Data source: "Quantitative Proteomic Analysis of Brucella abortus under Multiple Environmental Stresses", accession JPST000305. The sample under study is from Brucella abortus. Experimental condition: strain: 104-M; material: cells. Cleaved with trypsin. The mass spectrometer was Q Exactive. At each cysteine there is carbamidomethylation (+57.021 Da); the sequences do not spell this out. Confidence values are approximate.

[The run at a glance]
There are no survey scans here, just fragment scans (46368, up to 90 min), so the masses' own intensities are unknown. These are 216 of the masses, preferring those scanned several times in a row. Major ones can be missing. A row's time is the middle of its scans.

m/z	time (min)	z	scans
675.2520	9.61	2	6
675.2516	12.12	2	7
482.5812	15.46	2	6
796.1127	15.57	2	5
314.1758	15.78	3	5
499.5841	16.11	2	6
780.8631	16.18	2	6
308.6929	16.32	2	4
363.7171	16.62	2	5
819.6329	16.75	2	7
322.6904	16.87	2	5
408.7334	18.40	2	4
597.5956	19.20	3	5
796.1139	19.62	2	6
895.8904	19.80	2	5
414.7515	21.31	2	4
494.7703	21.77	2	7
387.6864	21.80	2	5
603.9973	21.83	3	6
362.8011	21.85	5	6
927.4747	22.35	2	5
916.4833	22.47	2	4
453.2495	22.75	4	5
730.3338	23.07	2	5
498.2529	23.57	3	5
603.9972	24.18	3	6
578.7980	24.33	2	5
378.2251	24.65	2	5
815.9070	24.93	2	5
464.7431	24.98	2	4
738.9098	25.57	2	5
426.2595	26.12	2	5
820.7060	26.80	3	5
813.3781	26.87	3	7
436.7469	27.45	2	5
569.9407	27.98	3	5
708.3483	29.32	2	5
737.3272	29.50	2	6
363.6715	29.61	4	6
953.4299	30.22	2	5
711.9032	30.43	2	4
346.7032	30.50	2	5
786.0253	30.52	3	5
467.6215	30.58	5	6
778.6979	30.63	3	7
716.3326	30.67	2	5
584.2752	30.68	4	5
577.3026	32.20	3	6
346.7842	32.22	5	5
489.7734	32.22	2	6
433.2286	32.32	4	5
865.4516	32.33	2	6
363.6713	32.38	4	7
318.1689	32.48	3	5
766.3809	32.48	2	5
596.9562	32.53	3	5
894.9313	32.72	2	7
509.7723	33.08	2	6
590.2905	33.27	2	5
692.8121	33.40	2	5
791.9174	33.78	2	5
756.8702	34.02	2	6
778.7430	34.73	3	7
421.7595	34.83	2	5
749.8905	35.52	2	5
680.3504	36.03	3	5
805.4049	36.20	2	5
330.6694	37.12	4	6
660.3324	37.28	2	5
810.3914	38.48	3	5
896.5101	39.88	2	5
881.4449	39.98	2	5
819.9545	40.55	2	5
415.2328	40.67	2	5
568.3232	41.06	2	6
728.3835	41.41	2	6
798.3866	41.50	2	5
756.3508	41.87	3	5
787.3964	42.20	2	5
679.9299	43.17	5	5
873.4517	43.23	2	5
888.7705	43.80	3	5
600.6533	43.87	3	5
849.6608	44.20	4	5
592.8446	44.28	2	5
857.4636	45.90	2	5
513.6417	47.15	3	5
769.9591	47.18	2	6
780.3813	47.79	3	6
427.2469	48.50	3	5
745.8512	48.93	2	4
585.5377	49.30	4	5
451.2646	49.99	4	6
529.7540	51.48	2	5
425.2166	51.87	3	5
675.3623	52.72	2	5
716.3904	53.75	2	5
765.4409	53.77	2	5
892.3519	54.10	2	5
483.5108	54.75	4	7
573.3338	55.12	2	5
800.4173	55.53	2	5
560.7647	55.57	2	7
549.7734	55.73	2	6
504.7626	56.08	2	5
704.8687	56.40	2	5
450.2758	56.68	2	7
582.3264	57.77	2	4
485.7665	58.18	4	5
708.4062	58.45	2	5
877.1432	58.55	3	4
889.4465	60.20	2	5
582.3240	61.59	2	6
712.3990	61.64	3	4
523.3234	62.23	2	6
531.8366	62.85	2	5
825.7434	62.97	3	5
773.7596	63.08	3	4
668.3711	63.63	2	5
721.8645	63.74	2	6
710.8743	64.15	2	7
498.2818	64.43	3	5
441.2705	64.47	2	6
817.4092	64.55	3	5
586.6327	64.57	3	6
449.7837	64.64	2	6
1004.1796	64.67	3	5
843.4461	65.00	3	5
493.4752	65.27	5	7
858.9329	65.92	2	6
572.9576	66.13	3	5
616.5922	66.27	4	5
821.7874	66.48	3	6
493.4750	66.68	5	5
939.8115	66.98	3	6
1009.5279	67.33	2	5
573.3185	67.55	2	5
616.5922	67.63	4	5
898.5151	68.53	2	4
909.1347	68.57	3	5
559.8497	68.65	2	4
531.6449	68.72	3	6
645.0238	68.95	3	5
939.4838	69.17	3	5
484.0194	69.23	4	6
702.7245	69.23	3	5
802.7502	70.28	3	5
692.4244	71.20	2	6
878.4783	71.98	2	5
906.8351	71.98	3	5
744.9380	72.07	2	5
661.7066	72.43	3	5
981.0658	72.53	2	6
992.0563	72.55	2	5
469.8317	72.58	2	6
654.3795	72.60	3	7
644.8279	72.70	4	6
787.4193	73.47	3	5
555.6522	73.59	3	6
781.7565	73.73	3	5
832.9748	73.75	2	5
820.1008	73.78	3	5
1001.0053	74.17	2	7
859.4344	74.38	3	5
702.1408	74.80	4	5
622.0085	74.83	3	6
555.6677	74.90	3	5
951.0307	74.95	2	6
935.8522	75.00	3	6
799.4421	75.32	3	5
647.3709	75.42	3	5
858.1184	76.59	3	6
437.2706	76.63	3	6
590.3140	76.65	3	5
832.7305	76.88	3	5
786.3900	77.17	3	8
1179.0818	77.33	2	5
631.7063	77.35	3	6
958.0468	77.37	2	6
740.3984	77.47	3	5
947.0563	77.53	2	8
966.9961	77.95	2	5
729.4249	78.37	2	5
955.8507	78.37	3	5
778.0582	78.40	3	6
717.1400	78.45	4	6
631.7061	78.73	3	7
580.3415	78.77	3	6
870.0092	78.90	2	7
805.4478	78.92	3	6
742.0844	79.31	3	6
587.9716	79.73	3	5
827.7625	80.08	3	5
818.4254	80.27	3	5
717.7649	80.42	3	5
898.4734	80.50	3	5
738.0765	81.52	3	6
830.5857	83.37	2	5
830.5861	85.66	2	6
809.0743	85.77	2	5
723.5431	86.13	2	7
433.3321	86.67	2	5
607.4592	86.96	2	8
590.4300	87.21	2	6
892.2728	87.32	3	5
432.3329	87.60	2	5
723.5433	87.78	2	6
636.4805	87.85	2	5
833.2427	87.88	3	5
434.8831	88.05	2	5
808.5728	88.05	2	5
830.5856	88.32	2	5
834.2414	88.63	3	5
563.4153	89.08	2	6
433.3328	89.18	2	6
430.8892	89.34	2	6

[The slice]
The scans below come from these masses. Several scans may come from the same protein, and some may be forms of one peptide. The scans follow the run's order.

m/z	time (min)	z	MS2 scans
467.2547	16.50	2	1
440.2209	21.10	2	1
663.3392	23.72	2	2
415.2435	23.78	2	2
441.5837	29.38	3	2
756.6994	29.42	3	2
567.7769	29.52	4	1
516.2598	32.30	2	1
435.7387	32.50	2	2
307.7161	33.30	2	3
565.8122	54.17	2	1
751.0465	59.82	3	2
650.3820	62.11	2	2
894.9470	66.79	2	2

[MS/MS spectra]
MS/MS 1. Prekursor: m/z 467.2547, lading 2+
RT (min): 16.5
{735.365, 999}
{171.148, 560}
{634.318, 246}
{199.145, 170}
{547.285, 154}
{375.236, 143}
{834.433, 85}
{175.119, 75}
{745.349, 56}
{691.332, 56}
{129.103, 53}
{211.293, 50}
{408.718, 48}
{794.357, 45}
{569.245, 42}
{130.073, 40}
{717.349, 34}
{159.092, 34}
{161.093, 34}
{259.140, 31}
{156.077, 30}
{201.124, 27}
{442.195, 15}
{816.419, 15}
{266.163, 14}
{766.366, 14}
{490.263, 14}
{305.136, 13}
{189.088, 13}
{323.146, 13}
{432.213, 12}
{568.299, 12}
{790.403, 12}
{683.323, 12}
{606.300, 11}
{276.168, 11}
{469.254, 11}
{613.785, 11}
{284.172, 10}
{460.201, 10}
Assigned peaks: 175.119 is y1 +R, 276.168 is y2 +T, 375.236 is y3 +V, 490.263 is y4 +D, 547.285 is y5 +G, 634.318 is y6 +S, 735.365 is y7 +T, 834.433 is y8 +V, 199.145 is b2 +VV, 259.140 is y2-NH3, 717.349 is y7-H2O, 816.419 is y8-H2O, 408.718 is y8-H2O^2, 171.148 is a2, 161.093 is internal TS-CO, 189.088 is internal TS, 201.124 is internal VT
Call: VVTSGDVTR (99%)
Source protein: Hydrolase, haloacid dehalogenase-like family (BruAb2_0194, Q579P6)

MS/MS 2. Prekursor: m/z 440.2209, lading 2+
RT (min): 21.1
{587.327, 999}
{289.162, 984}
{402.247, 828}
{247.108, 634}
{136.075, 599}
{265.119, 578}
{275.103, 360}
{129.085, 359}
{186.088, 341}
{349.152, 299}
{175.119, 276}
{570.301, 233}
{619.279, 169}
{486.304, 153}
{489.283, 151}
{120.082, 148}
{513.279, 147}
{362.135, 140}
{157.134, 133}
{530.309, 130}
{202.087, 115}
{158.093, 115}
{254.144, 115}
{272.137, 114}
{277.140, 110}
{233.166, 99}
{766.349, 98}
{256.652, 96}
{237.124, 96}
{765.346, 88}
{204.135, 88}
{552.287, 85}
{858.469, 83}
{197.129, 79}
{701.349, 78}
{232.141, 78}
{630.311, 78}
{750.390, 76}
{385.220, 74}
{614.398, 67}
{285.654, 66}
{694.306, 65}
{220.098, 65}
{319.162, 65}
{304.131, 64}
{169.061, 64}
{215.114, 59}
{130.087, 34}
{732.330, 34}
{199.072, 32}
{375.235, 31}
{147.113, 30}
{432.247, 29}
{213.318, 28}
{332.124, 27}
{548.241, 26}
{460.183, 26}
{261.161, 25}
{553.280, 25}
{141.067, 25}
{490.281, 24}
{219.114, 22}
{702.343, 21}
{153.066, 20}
Assigned peaks: 175.119 is y1 +R, 232.141 is y2 +G, 289.162 is y3 +G, 402.247 is y4 +L, 530.309 is y5 +Q, 587.327 is y6 +G, 750.390 is y7 +Y, 158.093 is y1-NH3, 215.114 is y2-NH3, 272.137 is y3-NH3, 385.220 is y4-NH3, 513.279 is y5-NH3, 570.301 is y6-NH3, 285.654 is y6-NH3^2, 275.103 is b2-H2O, 332.124 is b3-H2O, 460.183 is b4-H2O, 265.119 is a2, 186.088 is internal GQ, 349.152 is internal YGQ, 136.075 is immonium Y
Call: EYGQLGGR (99%)
Source protein: Hydrolase, haloacid dehalogenase-like family (BruAb2_0194, Q579P6)

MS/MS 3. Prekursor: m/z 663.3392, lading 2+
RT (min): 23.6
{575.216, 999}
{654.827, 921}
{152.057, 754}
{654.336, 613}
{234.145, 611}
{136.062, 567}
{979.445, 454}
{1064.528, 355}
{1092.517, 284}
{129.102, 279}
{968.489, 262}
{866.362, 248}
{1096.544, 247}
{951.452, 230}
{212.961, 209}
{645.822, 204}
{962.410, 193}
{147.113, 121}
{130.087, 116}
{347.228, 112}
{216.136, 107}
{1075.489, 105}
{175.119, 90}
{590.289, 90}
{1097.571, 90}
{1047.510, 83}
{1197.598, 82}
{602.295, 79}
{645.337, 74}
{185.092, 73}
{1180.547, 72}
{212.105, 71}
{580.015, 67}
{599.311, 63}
Assigned peaks: -
Call: unknown

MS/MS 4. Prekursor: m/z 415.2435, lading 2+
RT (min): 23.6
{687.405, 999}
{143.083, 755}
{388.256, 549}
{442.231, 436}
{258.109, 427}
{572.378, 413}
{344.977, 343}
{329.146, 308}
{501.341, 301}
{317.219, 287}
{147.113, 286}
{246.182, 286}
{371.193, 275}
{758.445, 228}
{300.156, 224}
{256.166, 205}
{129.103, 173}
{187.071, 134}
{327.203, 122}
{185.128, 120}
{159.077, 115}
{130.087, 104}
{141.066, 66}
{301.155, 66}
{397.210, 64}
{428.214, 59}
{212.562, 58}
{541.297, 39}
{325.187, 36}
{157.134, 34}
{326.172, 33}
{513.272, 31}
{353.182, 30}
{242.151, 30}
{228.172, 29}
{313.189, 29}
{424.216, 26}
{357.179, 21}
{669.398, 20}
Assigned peaks: 147.113 is y1 +K, 246.182 is y2 +V, 317.219 is y3 +A, 388.256 is y4 +A, 501.341 is y5 +I, 572.378 is y6 +A, 687.405 is y7 +D, 758.445 is y8 +A, 143.083 is b2 +AA, 258.109 is b3 +D, 329.146 is b4 +A, 442.231 is b5 +I, 513.272 is b6 +A, 129.103 is y1-H2O, 130.087 is y1-NH3, 228.172 is y2-H2O, 669.398 is y7-H2O, 424.216 is b5-H2O, 157.134 is internal AI-CO, 159.077 is internal AD-CO, 185.128 is internal AI, 187.071 is internal AD, 242.151 is internal AAV, 256.166 is internal AIA, 300.156 is internal DAI, 327.203 is internal AIAA, 371.193 is internal ADAI
Call: AADAIAAVK (99%)
Source protein: Alanine--tRNA ligase (alaS, Q57CU0)

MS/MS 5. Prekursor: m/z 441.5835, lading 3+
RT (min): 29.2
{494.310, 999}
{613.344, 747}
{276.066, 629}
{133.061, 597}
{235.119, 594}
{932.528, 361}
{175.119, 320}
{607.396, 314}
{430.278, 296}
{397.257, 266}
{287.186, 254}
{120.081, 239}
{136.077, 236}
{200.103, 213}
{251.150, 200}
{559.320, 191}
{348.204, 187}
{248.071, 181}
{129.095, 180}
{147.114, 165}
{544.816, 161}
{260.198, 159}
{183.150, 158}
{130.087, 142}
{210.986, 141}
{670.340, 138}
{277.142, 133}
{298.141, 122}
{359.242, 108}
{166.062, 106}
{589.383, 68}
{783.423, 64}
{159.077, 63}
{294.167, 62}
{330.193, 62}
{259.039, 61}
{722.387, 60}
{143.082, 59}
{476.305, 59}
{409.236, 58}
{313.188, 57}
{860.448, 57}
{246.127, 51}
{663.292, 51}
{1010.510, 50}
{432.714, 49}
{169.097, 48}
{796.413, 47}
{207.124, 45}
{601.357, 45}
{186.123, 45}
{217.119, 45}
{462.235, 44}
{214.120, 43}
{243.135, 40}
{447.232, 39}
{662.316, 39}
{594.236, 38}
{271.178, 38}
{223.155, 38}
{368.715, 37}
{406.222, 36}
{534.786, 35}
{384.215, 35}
Assigned peaks: 175.119 is y1 +R, 359.242 is y3 +AL, 430.278 is y4 +A, 559.320 is y5 +E, 722.387 is y6 +Y, 932.528 is y8 +PI, 544.816 is y9^2 +R, 613.344 is y10^2 +H, 235.119 is b2 +PH, 601.357 is b5 +RPI, 447.232 is b7^2 +YE, 271.178 is y2-NH3, 409.236 is y7-H2O^2, 207.124 is a2, 136.077 is immonium Y
Call: PHRPIYEAALR (99%)
Source protein: Hydrolase, haloacid dehalogenase-like family (BruAb2_0194, Q579P6)

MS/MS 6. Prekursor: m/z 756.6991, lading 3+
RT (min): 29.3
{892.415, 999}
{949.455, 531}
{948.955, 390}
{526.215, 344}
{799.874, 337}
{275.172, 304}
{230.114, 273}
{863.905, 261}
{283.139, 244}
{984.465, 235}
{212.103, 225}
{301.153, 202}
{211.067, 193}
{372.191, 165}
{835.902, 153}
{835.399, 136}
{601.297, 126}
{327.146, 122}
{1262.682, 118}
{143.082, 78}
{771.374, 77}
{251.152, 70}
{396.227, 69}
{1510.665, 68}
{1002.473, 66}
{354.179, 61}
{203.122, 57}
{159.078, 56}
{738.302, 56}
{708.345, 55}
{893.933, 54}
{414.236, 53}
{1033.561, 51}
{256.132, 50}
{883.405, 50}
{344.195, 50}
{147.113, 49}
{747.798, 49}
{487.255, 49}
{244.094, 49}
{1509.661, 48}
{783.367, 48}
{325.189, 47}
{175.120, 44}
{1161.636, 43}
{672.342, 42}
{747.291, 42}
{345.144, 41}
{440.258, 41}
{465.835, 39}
Assigned peaks: 147.113 is y1 +K, 275.172 is y3 +GA, 487.255 is y5 +PD, 601.297 is y7 +GG, 672.342 is y8 +A, 1002.473 is y11 +MAQ, 771.374 is y17^2, 799.874 is y18^2 +G, 835.399 is y19^2 +A, 863.905 is y20^2 +G, 892.415 is y21^2 +G, 948.955 is y22^2 +L, 984.465 is y23^2 +A, 143.082 is b2 +AA, 230.114 is b3 +S, 301.153 is b4 +A, 372.191 is b5 +A, 783.367 is y9-NH3, 883.405 is y21-H2O^2, 212.103 is b3-H2O, 283.139 is b4-H2O, 354.179 is b5-H2O, 344.195 is a5, 159.078 is internal AS, 244.094 is internal DGA, 835.902 is y19^2 13C, 949.455 is y22^2 13C
Call: AASAALGGAGGGGRPDMAQAGGPDGAK (99%)
Source protein: Alanine--tRNA ligase (alaS, Q57CU0)

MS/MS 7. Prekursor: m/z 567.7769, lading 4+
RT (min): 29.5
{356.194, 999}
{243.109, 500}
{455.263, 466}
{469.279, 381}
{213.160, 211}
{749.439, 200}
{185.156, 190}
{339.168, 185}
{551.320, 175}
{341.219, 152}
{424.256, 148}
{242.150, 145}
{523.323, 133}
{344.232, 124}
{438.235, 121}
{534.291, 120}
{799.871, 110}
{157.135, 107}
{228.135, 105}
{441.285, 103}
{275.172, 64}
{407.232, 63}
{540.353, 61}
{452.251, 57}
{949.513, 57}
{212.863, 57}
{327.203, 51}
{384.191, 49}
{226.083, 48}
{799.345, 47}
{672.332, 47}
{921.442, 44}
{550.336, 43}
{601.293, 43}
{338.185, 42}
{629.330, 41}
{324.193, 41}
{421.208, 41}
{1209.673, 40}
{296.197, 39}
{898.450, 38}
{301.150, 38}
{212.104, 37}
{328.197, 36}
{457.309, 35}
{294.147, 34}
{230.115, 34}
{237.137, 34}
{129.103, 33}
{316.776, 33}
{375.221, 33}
The same neutral mass as scan 6, in a different charge state and at about the same time. Recurring here: that scan's b3, b4, y3, y7, y8 and y18^2.
Assigned peaks: 275.172 is y3 +GAK, 601.293 is y7, 672.332 is y8 +A, 799.871 is y18^2, 230.115 is b3 +AAS, 301.150 is b4 +A, 898.450 is b13, 129.103 is y1-H2O, 212.104 is b3-H2O
Call: AASAALGGAGGGGRPDMAQAGGPDGAK (90%)
Source protein: Alanine--tRNA ligase (alaS, Q57CU0)

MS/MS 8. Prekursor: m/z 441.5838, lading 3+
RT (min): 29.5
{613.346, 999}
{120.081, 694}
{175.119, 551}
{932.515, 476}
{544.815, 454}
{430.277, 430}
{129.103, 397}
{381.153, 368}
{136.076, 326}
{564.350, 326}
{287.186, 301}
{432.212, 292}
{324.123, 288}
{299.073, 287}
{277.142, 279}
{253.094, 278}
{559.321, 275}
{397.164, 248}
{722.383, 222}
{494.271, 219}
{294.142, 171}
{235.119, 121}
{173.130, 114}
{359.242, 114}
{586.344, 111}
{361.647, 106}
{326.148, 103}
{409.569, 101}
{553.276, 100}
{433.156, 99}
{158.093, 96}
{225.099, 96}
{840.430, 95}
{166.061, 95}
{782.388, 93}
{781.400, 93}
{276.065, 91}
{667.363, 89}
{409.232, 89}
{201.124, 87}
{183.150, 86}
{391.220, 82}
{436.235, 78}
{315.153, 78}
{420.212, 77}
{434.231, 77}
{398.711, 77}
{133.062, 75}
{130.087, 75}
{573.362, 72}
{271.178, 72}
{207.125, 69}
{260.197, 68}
Same precursor as scan 5 and at about the same time. Recurring here: that scan's y1, y3, y4, y5, y6, y8, y9^2 and y10^2.
Assigned peaks: 175.119 is y1 +R, 359.242 is y3 +AL, 430.277 is y4 +A, 559.321 is y5 +E, 722.383 is y6 +Y, 932.515 is y8 +PI, 544.815 is y9^2 +R, 613.346 is y10^2 +H, 235.119 is b2 +PH, 391.220 is b3 +R, 158.093 is y1-NH3, 271.178 is y2-NH3, 409.232 is y7-H2O^2, 207.125 is a2, 136.076 is immonium Y
Call: PHRPIYEAALR (99%)
Source protein: Hydrolase, haloacid dehalogenase-like family (BruAb2_0194, Q579P6)

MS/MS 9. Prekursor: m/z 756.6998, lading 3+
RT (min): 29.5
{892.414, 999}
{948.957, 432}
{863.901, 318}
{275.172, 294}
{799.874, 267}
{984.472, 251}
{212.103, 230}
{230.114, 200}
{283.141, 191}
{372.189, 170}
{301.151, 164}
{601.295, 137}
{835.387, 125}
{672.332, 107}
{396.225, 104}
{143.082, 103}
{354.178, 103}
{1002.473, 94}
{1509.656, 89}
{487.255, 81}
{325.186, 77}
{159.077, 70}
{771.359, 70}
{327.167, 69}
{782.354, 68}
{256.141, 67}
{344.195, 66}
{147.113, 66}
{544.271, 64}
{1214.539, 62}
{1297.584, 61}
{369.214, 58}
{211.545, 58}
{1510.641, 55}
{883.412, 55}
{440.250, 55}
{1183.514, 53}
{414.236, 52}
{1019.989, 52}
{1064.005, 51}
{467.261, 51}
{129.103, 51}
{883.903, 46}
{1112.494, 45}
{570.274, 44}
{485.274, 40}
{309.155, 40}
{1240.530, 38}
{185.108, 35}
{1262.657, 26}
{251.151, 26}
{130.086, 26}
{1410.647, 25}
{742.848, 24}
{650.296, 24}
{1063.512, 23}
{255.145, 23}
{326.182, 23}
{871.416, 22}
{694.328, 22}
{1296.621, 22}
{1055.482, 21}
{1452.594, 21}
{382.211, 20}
Same neutral mass as scan 7, at another charge and at about the same time. Recurring here: that scan's b3, b4, y3, y7, y8 and y18^2.
Assigned peaks: 147.113 is y1 +K, 275.172 is y3 +GA, 487.255 is y5 +PD, 544.271 is y6 +G, 601.295 is y7 +G, 672.332 is y8 +A, 871.416 is y10 +AQ, 1002.473 is y11 +M, 1214.539 is y13 +PD, 742.848 is y16^2 +GGR, 771.359 is y17^2 +G, 799.874 is y18^2 +G, 835.387 is y19^2 +A, 863.901 is y20^2 +G, 892.414 is y21^2 +G, 948.957 is y22^2 +L, 984.472 is y23^2 +A, 1019.989 is y24^2 +A, 1063.512 is y25^2 +S, 143.082 is b2 +AA, 230.114 is b3 +S, 301.151 is b4 +A, 372.189 is b5 +A, 485.274 is b6 +L, 129.103 is y1-H2O, 130.086 is y1-NH3, 1410.647 is y15-NH3, 883.412 is y21-H2O^2, 883.903 is y21-NH3^2, 212.103 is b3-H2O, 283.141 is b4-H2O, 354.178 is b5-H2O, 467.261 is b6-H2O, 344.195 is a5, 159.077 is internal AS
Call: AASAALGGAGGGGRPDMAQAGGPDGAK (99%)
Source protein: Alanine--tRNA ligase (alaS, Q57CU0)

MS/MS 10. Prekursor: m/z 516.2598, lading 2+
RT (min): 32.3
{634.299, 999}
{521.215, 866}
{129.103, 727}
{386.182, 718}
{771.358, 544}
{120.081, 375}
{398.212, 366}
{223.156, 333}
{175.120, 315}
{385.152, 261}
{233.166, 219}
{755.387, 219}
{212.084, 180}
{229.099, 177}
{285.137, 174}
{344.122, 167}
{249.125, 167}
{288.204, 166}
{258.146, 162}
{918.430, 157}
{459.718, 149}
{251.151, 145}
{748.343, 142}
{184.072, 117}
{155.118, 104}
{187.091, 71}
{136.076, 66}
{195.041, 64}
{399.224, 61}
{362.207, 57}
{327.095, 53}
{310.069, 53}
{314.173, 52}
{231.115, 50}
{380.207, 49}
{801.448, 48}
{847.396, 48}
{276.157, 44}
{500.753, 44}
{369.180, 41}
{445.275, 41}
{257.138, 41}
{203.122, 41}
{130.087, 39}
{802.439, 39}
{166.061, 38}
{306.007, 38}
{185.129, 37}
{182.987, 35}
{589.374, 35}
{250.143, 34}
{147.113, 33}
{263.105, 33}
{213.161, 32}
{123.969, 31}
Assigned peaks: 175.120 is y1 +R, 521.215 is y4 +GCE, 634.299 is y5 +I, 771.358 is y6 +H, 386.182 is y6^2, 918.430 is y7 +F, 459.718 is y7^2, 380.207 is b3-H2O, 233.166 is a2, 223.156 is internal HI-CO, 251.151 is internal HI, 257.138 is internal FH-CO, 285.137 is internal FH, 120.081 is immonium F
Call: IFHIGCER (99%)
Source protein: Hydrolase, haloacid dehalogenase-like family (BruAb2_0194, Q579P6)

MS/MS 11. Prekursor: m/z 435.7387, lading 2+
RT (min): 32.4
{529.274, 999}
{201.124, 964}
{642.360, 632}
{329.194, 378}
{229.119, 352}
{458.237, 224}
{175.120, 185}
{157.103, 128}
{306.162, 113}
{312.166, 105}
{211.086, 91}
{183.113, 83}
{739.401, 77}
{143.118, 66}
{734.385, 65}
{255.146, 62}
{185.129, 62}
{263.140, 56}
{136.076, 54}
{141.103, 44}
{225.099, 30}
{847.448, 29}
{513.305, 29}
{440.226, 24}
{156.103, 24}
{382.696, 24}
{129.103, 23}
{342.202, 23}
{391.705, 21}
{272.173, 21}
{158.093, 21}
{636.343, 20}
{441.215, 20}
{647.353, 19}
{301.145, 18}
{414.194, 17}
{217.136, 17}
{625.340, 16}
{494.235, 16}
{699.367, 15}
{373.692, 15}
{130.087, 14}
Assigned peaks: 175.120 is y1 +R, 272.173 is y2 +P, 329.194 is y3 +G, 458.237 is y4 +E, 529.274 is y5 +A, 642.360 is y6 +I, 229.119 is b2 +DL, 342.202 is b3 +I, 158.093 is y1-NH3, 255.146 is y2-NH3, 312.166 is y3-NH3, 440.226 is y4-H2O, 441.215 is y4-NH3, 201.124 is a2, 185.129 is internal IA
Call: DLIAEGPR (99%)
Source protein: Hydrolase, haloacid dehalogenase-like family (BruAb2_0194, Q579P6)

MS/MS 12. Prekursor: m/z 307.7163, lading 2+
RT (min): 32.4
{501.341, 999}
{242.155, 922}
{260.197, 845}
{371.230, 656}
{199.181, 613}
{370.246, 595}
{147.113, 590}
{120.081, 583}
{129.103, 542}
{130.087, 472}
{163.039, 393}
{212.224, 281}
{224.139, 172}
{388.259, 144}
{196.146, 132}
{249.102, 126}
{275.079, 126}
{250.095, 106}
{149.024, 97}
Assigned peaks: -
Call: unknown

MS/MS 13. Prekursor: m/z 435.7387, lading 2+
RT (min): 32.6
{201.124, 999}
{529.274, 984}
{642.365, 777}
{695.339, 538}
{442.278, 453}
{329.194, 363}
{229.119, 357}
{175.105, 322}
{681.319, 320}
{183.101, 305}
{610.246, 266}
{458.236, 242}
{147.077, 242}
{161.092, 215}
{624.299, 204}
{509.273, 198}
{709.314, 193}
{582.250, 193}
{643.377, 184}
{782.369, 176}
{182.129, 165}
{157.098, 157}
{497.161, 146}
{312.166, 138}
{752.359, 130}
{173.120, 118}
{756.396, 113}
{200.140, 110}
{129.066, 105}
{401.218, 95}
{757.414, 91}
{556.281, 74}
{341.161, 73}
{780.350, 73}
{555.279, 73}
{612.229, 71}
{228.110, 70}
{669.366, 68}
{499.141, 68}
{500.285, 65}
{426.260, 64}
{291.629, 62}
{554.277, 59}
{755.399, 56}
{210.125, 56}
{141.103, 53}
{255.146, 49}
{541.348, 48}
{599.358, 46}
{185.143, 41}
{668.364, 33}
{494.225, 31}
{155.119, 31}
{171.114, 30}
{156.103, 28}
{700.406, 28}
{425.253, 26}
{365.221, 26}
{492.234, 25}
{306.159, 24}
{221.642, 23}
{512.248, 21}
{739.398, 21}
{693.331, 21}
The same precursor as scan 11 and at about the same time. Recurring here: that scan's b2, y3, y4, y5 and y6.
Assigned peaks: 329.194 is y3 +GPR, 458.236 is y4 +E, 529.274 is y5 +A, 642.365 is y6 +I, 229.119 is b2 +DL, 255.146 is y2-NH3, 312.166 is y3-NH3, 512.248 is y5-NH3, 201.124 is a2
Call: DLIAEGPR (99%)
Source protein: Hydrolase, haloacid dehalogenase-like family (BruAb2_0194, Q579P6)

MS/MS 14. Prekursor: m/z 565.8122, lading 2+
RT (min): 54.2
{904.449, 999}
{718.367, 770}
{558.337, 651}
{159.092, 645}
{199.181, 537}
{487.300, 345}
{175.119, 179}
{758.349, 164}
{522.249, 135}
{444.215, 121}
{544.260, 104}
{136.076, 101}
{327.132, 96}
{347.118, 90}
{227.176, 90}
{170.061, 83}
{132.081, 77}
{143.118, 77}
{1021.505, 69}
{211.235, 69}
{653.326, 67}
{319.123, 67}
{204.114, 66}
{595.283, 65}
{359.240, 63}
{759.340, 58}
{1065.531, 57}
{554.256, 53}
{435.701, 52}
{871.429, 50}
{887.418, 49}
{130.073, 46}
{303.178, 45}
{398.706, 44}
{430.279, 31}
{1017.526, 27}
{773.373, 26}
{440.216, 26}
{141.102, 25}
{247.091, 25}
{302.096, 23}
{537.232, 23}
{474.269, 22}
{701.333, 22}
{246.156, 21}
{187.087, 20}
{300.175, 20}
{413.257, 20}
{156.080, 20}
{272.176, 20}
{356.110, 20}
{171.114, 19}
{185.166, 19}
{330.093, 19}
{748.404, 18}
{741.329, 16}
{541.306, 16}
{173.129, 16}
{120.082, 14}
Assigned peaks: 175.119 is y1 +R, 246.156 is y2 +A, 359.240 is y3 +L, 430.279 is y4 +A, 487.300 is y5 +G, 558.337 is y6 +A, 718.367 is y7 +C, 904.449 is y8 +W, 1017.526 is y9 +I, 227.176 is b2 +LI, 413.257 is b3 +W, 541.306 is y6-NH3, 887.418 is y8-NH3, 444.215 is y8-NH3^2, 199.181 is a2, 319.123 is internal WC-CO, 347.118 is internal WC, 159.092 is immonium W
Call: LIWCAGALAR (99%)
Source protein: Hydrolase, haloacid dehalogenase-like family (BruAb2_0194, Q579P6)

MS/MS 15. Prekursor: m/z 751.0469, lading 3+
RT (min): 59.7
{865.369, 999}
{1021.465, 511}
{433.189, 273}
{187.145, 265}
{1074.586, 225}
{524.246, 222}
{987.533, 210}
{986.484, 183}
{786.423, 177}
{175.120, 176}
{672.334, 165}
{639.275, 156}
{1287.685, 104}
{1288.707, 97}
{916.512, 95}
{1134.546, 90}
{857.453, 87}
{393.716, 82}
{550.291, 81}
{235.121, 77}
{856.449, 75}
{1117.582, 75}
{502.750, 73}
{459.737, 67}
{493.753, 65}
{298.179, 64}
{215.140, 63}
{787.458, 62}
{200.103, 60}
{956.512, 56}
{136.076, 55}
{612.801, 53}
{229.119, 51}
Assigned peaks: 175.120 is y1 +R, 524.246 is y4 +AYD, 639.275 is y5 +D, 865.369 is y7 +PE, 433.189 is y7^2, 1021.465 is y9 +GV, 1134.546 is y10 +L, 235.121 is b2 +PH, 786.423 is b8, 393.716 is b8^2, 502.750 is b10^2 +MS, 1117.582 is b11 +L, 1287.685 is b13 +LG, 986.484 is b10-H2O, 493.753 is b10-H2O^2, 550.291 is b11-H2O^2, 200.103 is internal AQ, 136.076 is immonium Y
Call: PHPGVVAQMSLLGVPEDAYDR (99%)
Source protein: Hydrolase, haloacid dehalogenase-like family (BruAb2_0194, Q579P6)

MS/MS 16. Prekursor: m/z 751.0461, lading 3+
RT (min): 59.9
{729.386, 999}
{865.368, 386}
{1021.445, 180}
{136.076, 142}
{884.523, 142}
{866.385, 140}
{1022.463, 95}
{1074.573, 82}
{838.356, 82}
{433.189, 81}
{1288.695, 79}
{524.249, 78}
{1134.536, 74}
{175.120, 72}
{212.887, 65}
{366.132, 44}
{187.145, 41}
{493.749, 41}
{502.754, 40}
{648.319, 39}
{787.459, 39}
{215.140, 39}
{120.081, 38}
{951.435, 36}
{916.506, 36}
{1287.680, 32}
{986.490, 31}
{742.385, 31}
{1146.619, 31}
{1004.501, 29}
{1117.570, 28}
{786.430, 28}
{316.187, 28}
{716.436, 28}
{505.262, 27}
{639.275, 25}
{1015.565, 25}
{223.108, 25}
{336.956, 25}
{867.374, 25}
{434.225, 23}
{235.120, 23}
Same precursor as scan 15 and at about the same time. Recurring here: scan 15's b10^2, b13, y1, y4, y5, y7, y7^2 and y10.
Assigned peaks: 175.120 is y1 +R, 524.249 is y4 +AYD, 639.275 is y5 +D, 865.368 is y7 +PE, 433.189 is y7^2, 1134.536 is y10 +LGV, 235.120 is b2 +PH, 786.430 is b8, 1004.501 is b10 +MS, 502.754 is b10^2, 1287.680 is b13 +LLG, 986.490 is b10-H2O, 493.749 is b10-H2O^2, 136.076 is immonium Y
Call: PHPGVVAQMSLLGVPEDAYDR (99%)
Source protein: Hydrolase, haloacid dehalogenase-like family (BruAb2_0194, Q579P6)

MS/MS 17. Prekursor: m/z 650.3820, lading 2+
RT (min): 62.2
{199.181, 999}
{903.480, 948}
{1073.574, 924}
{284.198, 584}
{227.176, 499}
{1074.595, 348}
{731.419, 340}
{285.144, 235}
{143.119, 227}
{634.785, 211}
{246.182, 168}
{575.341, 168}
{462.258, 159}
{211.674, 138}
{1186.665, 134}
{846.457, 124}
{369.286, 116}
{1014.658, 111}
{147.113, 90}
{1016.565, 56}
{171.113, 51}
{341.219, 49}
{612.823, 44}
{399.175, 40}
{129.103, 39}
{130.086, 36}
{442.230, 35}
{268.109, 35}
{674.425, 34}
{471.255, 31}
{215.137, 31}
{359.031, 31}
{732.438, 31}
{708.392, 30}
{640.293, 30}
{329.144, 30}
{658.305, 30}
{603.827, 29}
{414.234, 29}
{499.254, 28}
Assigned peaks: 147.113 is y1 +K, 246.182 is y2 +V, 462.258 is y4 +TD, 575.341 is y5 +L, 846.457 is y8 +DGV, 903.480 is y9 +G, 1016.565 is y10 +I, 1186.665 is y12 +LG, 227.176 is b2 +IL, 284.198 is b3 +G, 129.103 is y1-H2O, 130.086 is y1-NH3, 199.181 is a2, 143.119 is internal LG-CO, 171.113 is internal LG, 215.137 is internal LT, 329.144 is internal GDGV, 341.219 is internal LGIG
Call: ILGIGDGVLTDVK (99%)
Source protein: Hydrolase, haloacid dehalogenase-like family (BruAb2_0194, Q579P6)

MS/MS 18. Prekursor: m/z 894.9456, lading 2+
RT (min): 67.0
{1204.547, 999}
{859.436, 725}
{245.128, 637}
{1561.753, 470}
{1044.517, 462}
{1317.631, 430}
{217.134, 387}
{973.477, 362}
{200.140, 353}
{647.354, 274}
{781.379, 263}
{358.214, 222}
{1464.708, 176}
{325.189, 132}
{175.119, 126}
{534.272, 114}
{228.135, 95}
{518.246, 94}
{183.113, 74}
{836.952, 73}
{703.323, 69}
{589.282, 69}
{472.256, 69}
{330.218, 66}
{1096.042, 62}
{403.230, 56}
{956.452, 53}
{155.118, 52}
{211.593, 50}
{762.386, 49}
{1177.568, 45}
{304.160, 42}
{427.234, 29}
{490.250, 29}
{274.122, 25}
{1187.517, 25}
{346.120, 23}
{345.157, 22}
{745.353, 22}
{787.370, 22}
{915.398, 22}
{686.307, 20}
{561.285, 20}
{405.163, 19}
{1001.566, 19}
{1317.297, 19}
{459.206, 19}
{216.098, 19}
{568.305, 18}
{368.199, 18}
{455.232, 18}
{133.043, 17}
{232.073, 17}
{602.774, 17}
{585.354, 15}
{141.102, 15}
Assigned peaks: 175.119 is y1 +R, 304.160 is y2 +E, 403.230 is y3 +V, 534.272 is y4 +M, 647.354 is y5 +I, 762.386 is y6 +D, 859.436 is y7 +P, 973.477 is y8 +N, 1044.517 is y9 +A, 1204.547 is y10 +C, 602.774 is y10^2, 1317.631 is y11 +I, 1464.708 is y12 +F, 1561.753 is y13 +P, 781.379 is y13^2, 228.135 is b2 +NL, 325.189 is b3 +P, 472.256 is b4 +F, 745.353 is y6-NH3, 956.452 is y8-NH3, 1187.517 is y10-NH3, 455.232 is b4-NH3, 200.140 is a2, 217.134 is internal PF-CO, 245.128 is internal PF, 274.122 is internal IC, 345.157 is internal ICA, 346.120 is internal CAN, 358.214 is internal LPF, 459.206 is internal ICAN, 518.246 is internal PFIC, 589.282 is internal PFICA, 703.323 is internal PFICAN, 133.043 is immonium C(cam)
Call: NLPFICANPDIMVER (99%)
Source protein: Hydrolase, haloacid dehalogenase-like family (BruAb2_0194, Q579P6)

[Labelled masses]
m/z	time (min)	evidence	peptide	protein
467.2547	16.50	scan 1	VVTSGDVTR	Hydrolase, haloacid dehalogenase-like family (Q579P6)
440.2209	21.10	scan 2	EYGQLGGR	Hydrolase, haloacid dehalogenase-like family (Q579P6)
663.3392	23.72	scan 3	no label	-
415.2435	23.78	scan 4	AADAIAAVK	alaS
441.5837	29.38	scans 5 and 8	PHRPIYEAALR	Hydrolase, haloacid dehalogenase-like family (Q579P6)
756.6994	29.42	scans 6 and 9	AASAALGGAGGGGRPDMAQAGGPDGAK	alaS
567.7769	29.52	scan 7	AASAALGGAGGGGRPDMAQAGGPDGAK	alaS
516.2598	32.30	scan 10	IFHIGCER	Hydrolase, haloacid dehalogenase-like family (Q579P6)
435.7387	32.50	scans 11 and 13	DLIAEGPR	Hydrolase, haloacid dehalogenase-like family (Q579P6)
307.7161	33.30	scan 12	no label	-
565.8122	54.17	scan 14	LIWCAGALAR	Hydrolase, haloacid dehalogenase-like family (Q579P6)
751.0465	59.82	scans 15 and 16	PHPGVVAQMSLLGVPEDAYDR	Hydrolase, haloacid dehalogenase-like family (Q579P6)
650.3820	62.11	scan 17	ILGIGDGVLTDVK	Hydrolase, haloacid dehalogenase-like family (Q579P6)
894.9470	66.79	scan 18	NLPFICANPDIMVER	Hydrolase, haloacid dehalogenase-like family (Q579P6)

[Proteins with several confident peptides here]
- Scans 1, 2, 5, 8, 10, 11, 13, 14, 15, 16, 17 and 18: 9 peptides of Hydrolase, haloacid dehalogenase-like family (BruAb2_0194, Q579P6). These scans cover residues 58-95, 97-104, 152-166, 170-187, 194-204 and 219-231 of its 282 residues.
- Scans 4, 6, 7 and 9: 2 peptides of Alanine--tRNA ligase (alaS, Q57CU0). These scans cover residues 846-881 of its 885 residues.